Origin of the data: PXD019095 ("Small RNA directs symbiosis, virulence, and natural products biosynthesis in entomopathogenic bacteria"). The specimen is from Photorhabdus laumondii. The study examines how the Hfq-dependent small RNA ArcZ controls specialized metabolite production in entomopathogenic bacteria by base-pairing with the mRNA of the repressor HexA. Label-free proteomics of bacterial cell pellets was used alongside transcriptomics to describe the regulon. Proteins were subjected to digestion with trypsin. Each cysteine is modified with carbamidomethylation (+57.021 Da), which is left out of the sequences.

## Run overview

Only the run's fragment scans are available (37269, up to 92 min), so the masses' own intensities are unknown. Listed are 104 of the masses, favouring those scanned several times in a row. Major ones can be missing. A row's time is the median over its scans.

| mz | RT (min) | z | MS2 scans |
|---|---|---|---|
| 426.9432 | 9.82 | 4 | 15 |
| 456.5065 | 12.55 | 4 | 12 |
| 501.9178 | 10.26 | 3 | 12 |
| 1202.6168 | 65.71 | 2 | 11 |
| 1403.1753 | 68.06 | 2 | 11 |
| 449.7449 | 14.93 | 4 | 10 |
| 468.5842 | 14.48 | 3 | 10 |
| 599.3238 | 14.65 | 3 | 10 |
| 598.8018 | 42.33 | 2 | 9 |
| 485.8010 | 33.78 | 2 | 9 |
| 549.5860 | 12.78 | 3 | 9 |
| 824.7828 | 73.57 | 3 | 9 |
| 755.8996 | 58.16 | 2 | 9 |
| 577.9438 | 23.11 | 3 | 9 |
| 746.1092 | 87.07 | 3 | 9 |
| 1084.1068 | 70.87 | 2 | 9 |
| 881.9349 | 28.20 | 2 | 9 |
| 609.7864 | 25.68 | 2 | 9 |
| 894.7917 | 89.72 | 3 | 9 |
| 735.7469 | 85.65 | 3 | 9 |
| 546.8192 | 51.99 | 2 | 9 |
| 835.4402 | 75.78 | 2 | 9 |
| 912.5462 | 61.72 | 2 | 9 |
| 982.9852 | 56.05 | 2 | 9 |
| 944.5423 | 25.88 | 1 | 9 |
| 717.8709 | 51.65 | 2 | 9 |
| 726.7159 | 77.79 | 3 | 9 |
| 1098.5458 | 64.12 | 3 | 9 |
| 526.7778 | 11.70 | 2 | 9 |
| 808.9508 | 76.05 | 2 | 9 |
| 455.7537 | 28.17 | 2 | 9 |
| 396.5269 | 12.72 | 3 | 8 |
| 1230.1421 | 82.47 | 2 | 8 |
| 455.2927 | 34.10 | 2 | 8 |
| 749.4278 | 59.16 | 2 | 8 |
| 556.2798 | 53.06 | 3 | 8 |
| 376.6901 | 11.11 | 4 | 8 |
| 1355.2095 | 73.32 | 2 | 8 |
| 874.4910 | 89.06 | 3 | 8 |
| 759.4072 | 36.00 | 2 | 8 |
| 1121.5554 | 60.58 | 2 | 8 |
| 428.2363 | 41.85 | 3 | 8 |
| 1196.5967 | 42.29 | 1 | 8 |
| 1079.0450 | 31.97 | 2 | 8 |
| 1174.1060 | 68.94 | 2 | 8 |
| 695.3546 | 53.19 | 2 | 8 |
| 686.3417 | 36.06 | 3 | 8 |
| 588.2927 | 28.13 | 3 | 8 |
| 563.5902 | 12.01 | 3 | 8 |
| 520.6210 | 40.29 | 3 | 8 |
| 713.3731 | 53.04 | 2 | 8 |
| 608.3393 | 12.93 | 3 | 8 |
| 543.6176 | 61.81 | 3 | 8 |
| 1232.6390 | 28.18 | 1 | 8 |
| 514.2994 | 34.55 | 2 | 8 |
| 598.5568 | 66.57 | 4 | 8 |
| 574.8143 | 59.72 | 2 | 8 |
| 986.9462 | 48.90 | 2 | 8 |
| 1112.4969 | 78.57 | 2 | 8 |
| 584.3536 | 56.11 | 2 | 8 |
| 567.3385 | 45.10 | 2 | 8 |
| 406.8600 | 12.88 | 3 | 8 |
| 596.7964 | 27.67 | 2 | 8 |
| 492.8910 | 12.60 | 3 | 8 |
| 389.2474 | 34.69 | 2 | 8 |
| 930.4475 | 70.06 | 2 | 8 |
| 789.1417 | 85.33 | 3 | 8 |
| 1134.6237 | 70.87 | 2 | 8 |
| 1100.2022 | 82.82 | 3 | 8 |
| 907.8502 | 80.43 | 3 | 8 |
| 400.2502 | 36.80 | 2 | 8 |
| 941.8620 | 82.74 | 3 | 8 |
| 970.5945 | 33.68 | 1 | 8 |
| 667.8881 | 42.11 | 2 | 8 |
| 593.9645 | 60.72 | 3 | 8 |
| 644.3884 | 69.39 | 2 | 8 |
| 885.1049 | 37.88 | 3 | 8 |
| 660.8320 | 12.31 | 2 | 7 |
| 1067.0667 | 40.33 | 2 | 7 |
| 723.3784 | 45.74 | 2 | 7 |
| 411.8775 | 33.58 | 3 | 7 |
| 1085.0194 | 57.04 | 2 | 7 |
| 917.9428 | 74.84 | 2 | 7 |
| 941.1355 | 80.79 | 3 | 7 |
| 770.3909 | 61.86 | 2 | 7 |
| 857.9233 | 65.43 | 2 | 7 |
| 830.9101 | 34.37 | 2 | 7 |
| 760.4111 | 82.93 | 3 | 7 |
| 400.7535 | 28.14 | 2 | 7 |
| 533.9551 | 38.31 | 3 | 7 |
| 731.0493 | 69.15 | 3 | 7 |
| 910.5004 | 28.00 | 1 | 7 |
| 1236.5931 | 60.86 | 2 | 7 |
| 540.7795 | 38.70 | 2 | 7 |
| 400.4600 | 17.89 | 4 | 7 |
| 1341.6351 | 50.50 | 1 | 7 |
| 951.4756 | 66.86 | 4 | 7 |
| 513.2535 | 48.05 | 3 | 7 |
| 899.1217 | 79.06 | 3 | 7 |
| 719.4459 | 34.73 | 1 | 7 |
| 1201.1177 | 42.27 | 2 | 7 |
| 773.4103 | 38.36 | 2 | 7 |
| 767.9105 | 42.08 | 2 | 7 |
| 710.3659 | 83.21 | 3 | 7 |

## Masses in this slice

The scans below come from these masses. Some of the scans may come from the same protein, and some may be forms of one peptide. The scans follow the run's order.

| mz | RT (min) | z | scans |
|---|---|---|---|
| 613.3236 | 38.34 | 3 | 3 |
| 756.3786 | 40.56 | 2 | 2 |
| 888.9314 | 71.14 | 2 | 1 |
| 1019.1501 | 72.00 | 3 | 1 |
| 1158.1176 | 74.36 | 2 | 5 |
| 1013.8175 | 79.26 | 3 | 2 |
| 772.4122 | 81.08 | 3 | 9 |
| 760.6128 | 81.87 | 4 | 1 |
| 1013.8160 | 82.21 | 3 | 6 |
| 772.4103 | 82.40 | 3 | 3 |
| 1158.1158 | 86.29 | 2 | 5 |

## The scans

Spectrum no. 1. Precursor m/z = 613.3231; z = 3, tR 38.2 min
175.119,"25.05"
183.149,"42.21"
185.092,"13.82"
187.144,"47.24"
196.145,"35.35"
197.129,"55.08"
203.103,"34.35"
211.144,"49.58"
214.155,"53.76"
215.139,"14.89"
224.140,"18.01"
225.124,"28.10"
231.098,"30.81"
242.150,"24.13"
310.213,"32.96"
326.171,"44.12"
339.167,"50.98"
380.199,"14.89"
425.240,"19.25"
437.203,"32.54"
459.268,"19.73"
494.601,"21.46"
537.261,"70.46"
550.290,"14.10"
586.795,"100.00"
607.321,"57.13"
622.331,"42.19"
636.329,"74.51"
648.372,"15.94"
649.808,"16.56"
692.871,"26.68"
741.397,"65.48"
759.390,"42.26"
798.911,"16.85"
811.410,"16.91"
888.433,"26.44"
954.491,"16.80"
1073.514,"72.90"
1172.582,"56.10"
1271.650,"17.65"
Putative peptide: QLDPLVVGQEHYNVAR [0.99]
Source protein: ATP synthase subunit beta (atpD, Q7NA94)
Peak labels:
175.119	y1
183.149	internal PL-CO
211.144	internal PL
214.155	a2
224.140	b2-H2O
225.124	b2-NH3
242.150	b2
310.213	internal PLV
326.171	internal LDP
339.167	b3-H2O
380.199	y6++
425.240	internal DPLV
437.203	b4-NH3
459.268	y4
494.601	y13+++
537.261	y9++
550.290	b5-NH3
586.795	y10++
607.321	precursor-H2O+++
622.331	y5
636.329	y11++
648.372	b6-H2O
692.871	y12++
741.397	y13++
759.390	y6
798.911	y14++
888.433	y7
1073.514	y9
1172.582	y10
1271.650	y11

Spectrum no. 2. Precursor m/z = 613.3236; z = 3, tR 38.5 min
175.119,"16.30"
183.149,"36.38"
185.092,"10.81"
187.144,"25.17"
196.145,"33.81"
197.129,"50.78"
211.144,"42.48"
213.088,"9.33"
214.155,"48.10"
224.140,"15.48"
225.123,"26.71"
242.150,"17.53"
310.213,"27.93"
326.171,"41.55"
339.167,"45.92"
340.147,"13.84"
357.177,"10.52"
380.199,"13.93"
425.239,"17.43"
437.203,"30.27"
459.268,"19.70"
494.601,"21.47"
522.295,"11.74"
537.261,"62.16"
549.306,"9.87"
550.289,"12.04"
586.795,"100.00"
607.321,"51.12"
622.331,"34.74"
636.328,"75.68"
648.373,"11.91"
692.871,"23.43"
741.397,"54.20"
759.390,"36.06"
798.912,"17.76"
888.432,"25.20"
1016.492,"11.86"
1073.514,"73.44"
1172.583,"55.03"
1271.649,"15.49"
Same precursor as scan 1 and at about the same time. The peaks in common include scan 1's y10, y10++, y11, y11++, y12++, y13++, y13+++ and y14++.
Putative peptide: QLDPLVVGQEHYNVAR [0.99]
Source protein: ATP synthase subunit beta (atpD, Q7NA94)
Peak labels:
175.119	y1
183.149	internal PL-CO
185.092	internal DP-CO
211.144	internal PL
213.088	internal DP
214.155	a2
224.140	b2-H2O
225.123	b2-NH3
242.150	b2
310.213	internal PLV
326.171	internal LDP
339.167	b3-H2O
340.147	b3-NH3
357.177	b3
380.199	y6++
425.239	internal DPLV
437.203	b4-NH3
459.268	y4
494.601	y13+++
537.261	y9++
549.306	b5-H2O
550.289	b5-NH3
586.795	y10++
607.321	precursor-H2O+++
622.331	y5
636.328	y11++
648.373	b6-H2O
692.871	y12++
741.397	y13++
759.390	y6
798.912	y14++
888.432	y7
1016.492	y8
1073.514	y9
1172.583	y10
1271.649	y11

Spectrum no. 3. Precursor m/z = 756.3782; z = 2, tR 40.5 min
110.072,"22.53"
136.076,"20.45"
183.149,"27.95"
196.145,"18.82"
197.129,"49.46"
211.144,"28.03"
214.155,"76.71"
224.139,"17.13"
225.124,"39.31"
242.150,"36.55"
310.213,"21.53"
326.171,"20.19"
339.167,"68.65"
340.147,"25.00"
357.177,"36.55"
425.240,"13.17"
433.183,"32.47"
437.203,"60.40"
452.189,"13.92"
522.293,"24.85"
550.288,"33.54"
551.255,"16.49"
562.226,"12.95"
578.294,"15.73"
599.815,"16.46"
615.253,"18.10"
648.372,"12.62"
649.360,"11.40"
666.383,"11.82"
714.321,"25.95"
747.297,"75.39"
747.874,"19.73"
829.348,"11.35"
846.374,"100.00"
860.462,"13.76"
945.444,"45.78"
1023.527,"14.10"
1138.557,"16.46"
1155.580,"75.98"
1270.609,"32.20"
Against scan 1, the neutral mass is about 326.21 Da lighter. Recurring here: that scan's b2. Shifted by that mass, divided by the ion's charge: scan 1's y6 to 433.183 (y3 here), y7 to 562.226 (y4 here), y10 to 846.374 (y7 here), y11 to 945.444 (y8 here), y13++ to 578.294 (y10++ here).
Putative peptide: QLDPLVVGQEHYN [0.99]
Source protein: ATP synthase subunit beta (atpD, Q7NA94)
Peak labels:
110.072	immonium H
136.076	immonium Y
183.149	internal PL-CO
211.144	internal PL
214.155	a2
224.139	b2-H2O
225.124	b2-NH3
242.150	b2
310.213	internal PLV
326.171	internal LDP
339.167	b3-H2O
340.147	b3-NH3
357.177	b3
425.240	internal DPLV
433.183	y3
437.203	b4-NH3
452.189	internal GQEH
550.288	b5-NH3
562.226	y4
578.294	y10++
599.815	b11-H2O++
648.372	b6-H2O
649.360	b6-NH3
666.383	b6
829.348	y7-NH3
846.374	y7
945.444	y8
1138.557	y10-NH3
1155.580	y10
1270.609	y11

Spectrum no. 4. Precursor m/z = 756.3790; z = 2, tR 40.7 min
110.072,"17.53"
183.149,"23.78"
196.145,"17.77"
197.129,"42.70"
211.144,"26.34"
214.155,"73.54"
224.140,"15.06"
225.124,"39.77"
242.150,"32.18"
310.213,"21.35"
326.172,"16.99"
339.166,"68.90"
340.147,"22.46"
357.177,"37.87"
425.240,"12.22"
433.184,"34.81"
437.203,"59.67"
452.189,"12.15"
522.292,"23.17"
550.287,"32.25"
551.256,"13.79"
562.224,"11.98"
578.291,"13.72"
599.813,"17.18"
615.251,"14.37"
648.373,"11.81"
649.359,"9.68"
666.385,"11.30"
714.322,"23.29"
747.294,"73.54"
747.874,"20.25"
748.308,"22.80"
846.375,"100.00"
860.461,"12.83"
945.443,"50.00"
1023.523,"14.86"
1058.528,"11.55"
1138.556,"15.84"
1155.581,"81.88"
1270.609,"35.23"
The same precursor as scan 3 and at about the same time. The peaks in common include that scan's b6, y3, y4, y7, y8, y10, y10++ and y11.
Putative peptide: QLDPLVVGQEHYN [0.99]
Source protein: ATP synthase subunit beta (atpD, Q7NA94)
Peak labels:
110.072	immonium H
183.149	internal PL-CO
211.144	internal PL
214.155	a2
224.140	b2-H2O
225.124	b2-NH3
242.150	b2
310.213	internal PLV
326.172	internal LDP
339.166	b3-H2O
340.147	b3-NH3
357.177	b3
425.240	internal DPLV
433.184	y3
437.203	b4-NH3
452.189	internal GQEH
550.287	b5-NH3
562.224	y4
578.291	y10++
599.813	b11-H2O++
648.373	b6-H2O
649.359	b6-NH3
666.385	b6
846.375	y7
945.443	y8
1058.528	y9
1138.556	y10-NH3
1155.581	y10
1270.609	y11

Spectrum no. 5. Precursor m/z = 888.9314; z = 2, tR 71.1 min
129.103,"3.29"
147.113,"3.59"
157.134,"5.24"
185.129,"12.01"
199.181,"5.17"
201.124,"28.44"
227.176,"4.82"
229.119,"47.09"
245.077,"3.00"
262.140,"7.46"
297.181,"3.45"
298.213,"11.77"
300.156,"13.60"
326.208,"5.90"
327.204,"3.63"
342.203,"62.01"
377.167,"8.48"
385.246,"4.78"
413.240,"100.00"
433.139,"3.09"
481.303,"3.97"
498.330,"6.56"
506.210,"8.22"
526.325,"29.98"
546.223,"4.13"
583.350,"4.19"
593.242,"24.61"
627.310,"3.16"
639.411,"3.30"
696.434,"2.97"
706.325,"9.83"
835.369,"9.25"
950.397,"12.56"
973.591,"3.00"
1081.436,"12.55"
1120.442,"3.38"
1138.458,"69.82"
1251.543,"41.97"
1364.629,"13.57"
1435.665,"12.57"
Putative peptide: DIIAILGMDELSEDDK [0.99]
Source protein: ATP synthase subunit beta (atpD, Q7NA94)
Peak labels:
129.103	y1-H2O
147.113	y1
157.134	internal IA-CO
185.129	internal IA
199.181	internal II-CO
201.124	a2
227.176	internal II
229.119	b2
245.077	internal DE
262.140	y2
298.213	internal IIA
342.203	b3
377.167	y3
385.246	a4
413.240	b4
433.139	internal GMDE
498.330	a5
506.210	y4
526.325	b5
593.242	y5
639.411	b6
696.434	b7
706.325	y6
835.369	y7
950.397	y8
1081.436	y9
1120.442	y10-H2O
1138.458	y10
1251.543	y11
1364.629	y12
1435.665	y13

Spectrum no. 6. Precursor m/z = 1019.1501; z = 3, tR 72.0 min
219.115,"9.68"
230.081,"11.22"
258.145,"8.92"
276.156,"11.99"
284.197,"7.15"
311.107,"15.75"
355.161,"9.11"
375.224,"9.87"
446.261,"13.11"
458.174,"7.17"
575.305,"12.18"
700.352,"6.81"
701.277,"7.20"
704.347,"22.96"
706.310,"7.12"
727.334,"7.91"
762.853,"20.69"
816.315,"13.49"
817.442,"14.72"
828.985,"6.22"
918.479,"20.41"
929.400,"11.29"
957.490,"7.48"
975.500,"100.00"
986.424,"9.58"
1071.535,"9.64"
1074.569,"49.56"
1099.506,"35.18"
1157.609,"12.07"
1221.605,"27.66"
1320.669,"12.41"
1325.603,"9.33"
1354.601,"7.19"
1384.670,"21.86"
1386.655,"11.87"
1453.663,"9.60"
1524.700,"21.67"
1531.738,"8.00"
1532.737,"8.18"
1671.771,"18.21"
Putative peptide: GILDGDYDHLPEQAFYM[Oxidation]VGTIEEAVEK [0.99]
Source protein: ATP synthase subunit beta (atpD, Q7NA94)
Peak labels:
219.115	internal AF
258.145	y2-H2O
276.156	y2
284.197	b3
311.107	internal YM[Oxidation]
355.161	internal PEQ
375.224	y3
446.261	y4
458.174	internal FYM[Oxidation]
575.305	y5
704.347	y6
727.334	b13++
762.853	b14++
918.479	y8
957.490	y9-H2O
975.500	y9
986.424	b9
1074.569	y10
1099.506	b10
1157.609	y11-CH4SO
1221.605	y11
1320.669	y12-CH4SO
1325.603	b12
1384.670	y12
1453.663	b13
1524.700	b14
1531.738	y13
1532.737	y13 iso1
1671.771	b15

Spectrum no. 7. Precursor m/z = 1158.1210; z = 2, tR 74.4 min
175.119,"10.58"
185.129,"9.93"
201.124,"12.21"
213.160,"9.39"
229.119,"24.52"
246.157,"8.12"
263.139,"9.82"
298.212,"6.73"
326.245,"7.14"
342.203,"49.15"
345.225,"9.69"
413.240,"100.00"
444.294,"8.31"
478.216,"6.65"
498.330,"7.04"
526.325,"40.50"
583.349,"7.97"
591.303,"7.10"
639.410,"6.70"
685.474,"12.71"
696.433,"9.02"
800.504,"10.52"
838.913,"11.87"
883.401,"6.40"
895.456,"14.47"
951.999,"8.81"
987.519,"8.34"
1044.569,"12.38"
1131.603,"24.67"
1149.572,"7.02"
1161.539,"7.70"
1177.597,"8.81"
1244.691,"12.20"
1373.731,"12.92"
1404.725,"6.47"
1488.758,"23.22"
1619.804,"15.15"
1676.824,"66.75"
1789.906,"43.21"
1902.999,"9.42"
Relative to scan 5, this peptide measures about 538.38 Da heavier. The peaks in common include that scan's b2, b3, b4, b5, b6 and b7. Shifted by that mass: that scan's y2 to 800.504 (y7 here), y4 to 1044.569 (y9 here), y5 to 1131.603 (y10 here), y6 to 1244.691 (y11 here), y7 to 1373.731 (y12 here).
Putative peptide: DIIAILGMDELSEDDKLVVAR [0.90]
Source protein: ATP synthase subunit beta (atpD, Q7NA94)
Peak labels:
175.119	y1
185.129	internal IA
201.124	a2
213.160	internal LV
229.119	b2
246.157	y2
298.212	internal IIA
342.203	b3
345.225	y3
413.240	b4
444.294	y4
498.330	a5
526.325	b5
639.410	b6
685.474	y6
696.433	b7
800.504	y7
838.913	y15++
895.456	y16++
951.999	y17++
987.519	y18++
1044.569	y9
1131.603	y10
1244.691	y11
1373.731	y12
1488.758	y13
1619.804	y14
1676.824	y15
1789.906	y16
1902.999	y17

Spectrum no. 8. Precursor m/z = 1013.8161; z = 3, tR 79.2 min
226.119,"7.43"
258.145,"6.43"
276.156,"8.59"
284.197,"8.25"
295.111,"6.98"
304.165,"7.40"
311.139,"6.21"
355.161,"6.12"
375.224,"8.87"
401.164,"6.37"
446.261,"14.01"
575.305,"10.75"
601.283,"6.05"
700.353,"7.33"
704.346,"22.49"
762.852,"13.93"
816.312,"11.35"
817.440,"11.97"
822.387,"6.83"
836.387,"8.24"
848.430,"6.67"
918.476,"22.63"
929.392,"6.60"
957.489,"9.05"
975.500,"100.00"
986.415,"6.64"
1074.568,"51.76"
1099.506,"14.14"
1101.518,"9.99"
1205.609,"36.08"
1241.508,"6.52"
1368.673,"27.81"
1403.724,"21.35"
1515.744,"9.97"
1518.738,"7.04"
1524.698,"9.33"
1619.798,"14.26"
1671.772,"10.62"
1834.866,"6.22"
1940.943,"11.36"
Against scan 6, the neutral mass is about 16.00 Da lighter. The peaks in common include that scan's y2, y3, y4, y5, y6, y8, y9 and y10. Shifted by that mass: that scan's y11 to 1205.609, y12 to 1368.673, y13 to 1515.744.
Putative peptide: GILDGDYDHLPEQAFYMVGTIEEAVEK [0.99]
Source protein: ATP synthase subunit beta (atpD, Q7NA94)
Peak labels:
258.145	y2-H2O
276.156	y2
284.197	b3
295.111	internal YM
311.139	internal FY
355.161	internal PEQ
375.224	y3
401.164	internal LDGD
446.261	y4
575.305	y5
704.346	y6
762.852	b14++
836.387	b15++
918.476	y8
957.489	y9-H2O
975.500	y9
986.415	b9
1074.568	y10
1099.506	b10
1205.609	y11
1368.673	y12
1515.744	y13
1524.698	b14
1671.772	b15
1940.943	y17

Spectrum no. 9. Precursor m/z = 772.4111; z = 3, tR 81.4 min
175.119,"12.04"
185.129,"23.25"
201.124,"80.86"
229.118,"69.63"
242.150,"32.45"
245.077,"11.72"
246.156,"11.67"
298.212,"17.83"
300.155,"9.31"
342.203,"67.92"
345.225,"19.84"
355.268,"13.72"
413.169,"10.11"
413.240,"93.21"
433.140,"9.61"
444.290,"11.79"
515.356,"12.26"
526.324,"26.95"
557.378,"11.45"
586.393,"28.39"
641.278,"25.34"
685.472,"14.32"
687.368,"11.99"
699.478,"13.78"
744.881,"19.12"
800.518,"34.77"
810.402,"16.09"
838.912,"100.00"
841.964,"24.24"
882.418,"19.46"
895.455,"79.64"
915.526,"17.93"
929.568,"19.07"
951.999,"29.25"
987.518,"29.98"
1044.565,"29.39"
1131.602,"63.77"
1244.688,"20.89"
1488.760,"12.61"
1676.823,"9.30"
The same neutral mass as scan 7, in a different charge state, but 7 min later. Recurring here: scan 7's y10, y11, y13, y15, y15++, y16++, y17++ and y18++.
Putative peptide: DIIAILGMDELSEDDKLVVAR [0.99]
Source protein: ATP synthase subunit beta (atpD, Q7NA94)
Peak labels:
175.119	y1
185.129	internal IA
201.124	a2
229.118	b2
245.077	internal DE
246.156	y2
298.212	internal IIA
342.203	b3
345.225	y3
413.240	b4
433.140	internal GMDE
444.290	y4
526.324	b5
557.378	y5
685.472	y6
687.368	y12++
744.881	y13++
810.402	y14++
838.912	y15++
895.455	y16++
915.526	y8
951.999	y17++
987.518	y18++
1044.565	y9
1131.602	y10
1244.688	y11
1488.760	y13
1676.823	y15

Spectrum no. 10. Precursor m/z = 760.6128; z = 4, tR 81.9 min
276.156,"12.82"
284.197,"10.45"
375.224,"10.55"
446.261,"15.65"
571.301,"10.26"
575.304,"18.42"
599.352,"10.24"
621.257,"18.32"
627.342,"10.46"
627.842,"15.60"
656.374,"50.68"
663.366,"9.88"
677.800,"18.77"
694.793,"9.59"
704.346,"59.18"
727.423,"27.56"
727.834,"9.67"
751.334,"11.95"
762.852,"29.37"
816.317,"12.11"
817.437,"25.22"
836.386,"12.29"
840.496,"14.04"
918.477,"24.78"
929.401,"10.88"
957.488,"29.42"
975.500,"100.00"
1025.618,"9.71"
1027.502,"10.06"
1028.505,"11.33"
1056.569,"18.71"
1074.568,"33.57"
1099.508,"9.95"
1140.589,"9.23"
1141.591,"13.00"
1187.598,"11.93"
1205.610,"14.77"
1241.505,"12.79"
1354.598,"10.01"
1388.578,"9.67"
Same neutral mass as scan 8, at another charge, but 3 min later. The peaks in common include scan 8's y3, y4, y5, y6, y8, y9, y10 and y11.
Putative peptide: GILDGDYDHLPEQAFYMVGTIEEAVEK [0.99]
Source protein: ATP synthase subunit beta (atpD, Q7NA94)
Peak labels:
276.156	y2
284.197	b3
375.224	y3
446.261	y4
575.304	y5
704.346	y6
762.852	b14++
817.437	y7
836.386	b15++
918.477	y8
957.488	y9-H2O
975.500	y9
1027.502	y18++
1074.568	y10
1099.508	b10
1187.598	y11-H2O
1205.610	y11
Likely interfering peptide: QLTNLAAEEGLIALIAGPDVLR, charge 3, m/z 759.77; its peaks: y5 599.352, y6 656.374, y8 840.496, b11 1140.589

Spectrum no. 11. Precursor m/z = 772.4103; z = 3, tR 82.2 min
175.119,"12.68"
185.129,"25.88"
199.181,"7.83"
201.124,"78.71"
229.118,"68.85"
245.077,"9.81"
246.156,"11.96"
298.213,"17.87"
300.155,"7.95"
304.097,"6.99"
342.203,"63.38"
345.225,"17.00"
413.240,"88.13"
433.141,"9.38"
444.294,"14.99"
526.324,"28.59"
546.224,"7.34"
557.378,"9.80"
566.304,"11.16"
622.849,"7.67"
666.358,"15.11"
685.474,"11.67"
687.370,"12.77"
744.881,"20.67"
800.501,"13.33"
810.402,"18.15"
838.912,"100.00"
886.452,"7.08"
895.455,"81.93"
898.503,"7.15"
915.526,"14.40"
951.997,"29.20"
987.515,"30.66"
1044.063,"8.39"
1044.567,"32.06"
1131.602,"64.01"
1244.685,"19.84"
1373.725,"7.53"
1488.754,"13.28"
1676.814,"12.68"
The same precursor as scan 9. The peaks in common include scan 9's y13, y13++, y14++, y15, y15++, y16++, y17++ and y18++.
Putative peptide: DIIAILGMDELSEDDKLVVAR [0.99]
Source protein: ATP synthase subunit beta (atpD, Q7NA94)
Peak labels:
175.119	y1
185.129	internal IA
201.124	a2
229.118	b2
245.077	internal DE
246.156	y2
298.213	internal IIA
304.097	internal GMD
342.203	b3
345.225	y3
413.240	b4
433.141	internal GMDE
444.294	y4
526.324	b5
557.378	y5
566.304	y10++
622.849	y11++
685.474	y6
687.370	y12++
744.881	y13++
800.501	y7
810.402	y14++
838.912	y15++
886.452	y16-H2O++
895.455	y16++
898.503	y8-NH3
915.526	y8
951.997	y17++
987.515	y18++
1044.063	y19++
1044.567	y9
1131.602	y10
1244.685	y11
1373.725	y12
1488.754	y13
1676.814	y15

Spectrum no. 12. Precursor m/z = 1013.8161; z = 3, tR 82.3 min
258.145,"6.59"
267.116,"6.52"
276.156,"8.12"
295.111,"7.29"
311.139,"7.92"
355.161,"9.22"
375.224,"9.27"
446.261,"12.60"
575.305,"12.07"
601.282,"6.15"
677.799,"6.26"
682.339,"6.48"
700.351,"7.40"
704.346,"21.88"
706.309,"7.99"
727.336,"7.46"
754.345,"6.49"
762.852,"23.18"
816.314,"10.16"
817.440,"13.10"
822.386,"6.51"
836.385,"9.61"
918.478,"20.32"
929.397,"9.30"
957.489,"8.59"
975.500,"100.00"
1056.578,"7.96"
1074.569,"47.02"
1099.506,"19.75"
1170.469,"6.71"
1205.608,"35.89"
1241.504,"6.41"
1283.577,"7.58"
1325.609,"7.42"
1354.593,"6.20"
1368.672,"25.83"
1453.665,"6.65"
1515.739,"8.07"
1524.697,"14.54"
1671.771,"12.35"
Same precursor as scan 8, but 3 min later. The peaks in common include scan 8's y5, y6, y8, y9, y10, y11, y12 and y13.
Putative peptide: GILDGDYDHLPEQAFYMVGTIEEAVEK [0.99]
Source protein: ATP synthase subunit beta (atpD, Q7NA94)
Peak labels:
258.145	y2-H2O
267.116	internal YM-CO
276.156	y2
295.111	internal YM
311.139	internal FY
355.161	internal PEQ
375.224	y3
446.261	y4
575.305	y5
704.346	y6
727.336	b13++
754.345	b14-NH3++
762.852	b14++
836.385	b15++
918.478	y8
957.489	y9-H2O
975.500	y9
1074.569	y10
1099.506	b10
1205.608	y11
1325.609	b12
1368.672	y12
1453.665	b13
1515.739	y13
1524.697	b14
1671.771	b15

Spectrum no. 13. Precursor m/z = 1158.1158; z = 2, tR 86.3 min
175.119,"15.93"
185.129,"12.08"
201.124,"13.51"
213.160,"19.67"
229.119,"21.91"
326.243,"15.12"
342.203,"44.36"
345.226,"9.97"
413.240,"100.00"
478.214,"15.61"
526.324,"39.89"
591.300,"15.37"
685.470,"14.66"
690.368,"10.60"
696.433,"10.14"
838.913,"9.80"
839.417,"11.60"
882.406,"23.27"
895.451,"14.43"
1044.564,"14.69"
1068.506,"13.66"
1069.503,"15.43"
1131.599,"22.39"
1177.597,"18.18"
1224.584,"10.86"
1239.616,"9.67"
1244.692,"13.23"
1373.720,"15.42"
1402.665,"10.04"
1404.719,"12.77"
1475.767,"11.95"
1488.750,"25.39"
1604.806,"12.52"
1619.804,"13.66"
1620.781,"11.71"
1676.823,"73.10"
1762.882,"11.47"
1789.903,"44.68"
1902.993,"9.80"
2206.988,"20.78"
Same neutral mass as scan 9, in a different charge state, but 5 min later. Recurring here: scan 9's y6, y9, y10, y11, y13, y15, y15++ and y16++.
Putative peptide: DIIAILGMDELSEDDKLVVAR [0.99]
Source protein: ATP synthase subunit beta (atpD, Q7NA94)
Peak labels:
175.119	y1
185.129	internal IA
201.124	a2
213.160	internal LV
229.119	b2
342.203	b3
345.226	y3
413.240	b4
526.324	b5
685.470	y6
696.433	b7
838.913	y15++
839.417	y15++ iso1
895.451	y16++
1044.564	y9
1131.599	y10
1244.692	y11
1373.720	y12
1488.750	y13
1619.804	y14
1676.823	y15
1789.903	y16
1902.993	y17

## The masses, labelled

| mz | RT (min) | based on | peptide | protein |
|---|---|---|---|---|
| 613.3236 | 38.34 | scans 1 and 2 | QLDPLVVGQEHYNVAR | atpD |
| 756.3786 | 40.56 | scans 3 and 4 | QLDPLVVGQEHYN | atpD |
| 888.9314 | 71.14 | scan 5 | DIIAILGMDELSEDDK | atpD |
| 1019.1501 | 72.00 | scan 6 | GILDGDYDHLPEQAFYM[Oxidation]VGTIEEAVEK | atpD |
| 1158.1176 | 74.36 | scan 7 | DIIAILGMDELSEDDKLVVAR | atpD |
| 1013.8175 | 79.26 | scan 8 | GILDGDYDHLPEQAFYMVGTIEEAVEK | atpD |
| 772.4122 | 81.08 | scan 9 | DIIAILGMDELSEDDKLVVAR | atpD |
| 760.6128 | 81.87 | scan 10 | GILDGDYDHLPEQAFYMVGTIEEAVEK | atpD |
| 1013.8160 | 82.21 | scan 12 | GILDGDYDHLPEQAFYMVGTIEEAVEK | atpD |
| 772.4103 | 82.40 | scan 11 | DIIAILGMDELSEDDKLVVAR | atpD |
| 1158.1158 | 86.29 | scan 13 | DIIAILGMDELSEDDKLVVAR | atpD |

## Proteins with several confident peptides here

- Scans 1, 2, 3, 4, 5, 6, 7, 8, 9, 10, 11, 12 and 13: 5 peptides of ATP synthase subunit beta (atpD, Q7NA94). These scans cover residues 344-359, 373-393 and 430-456 of its 460 residues.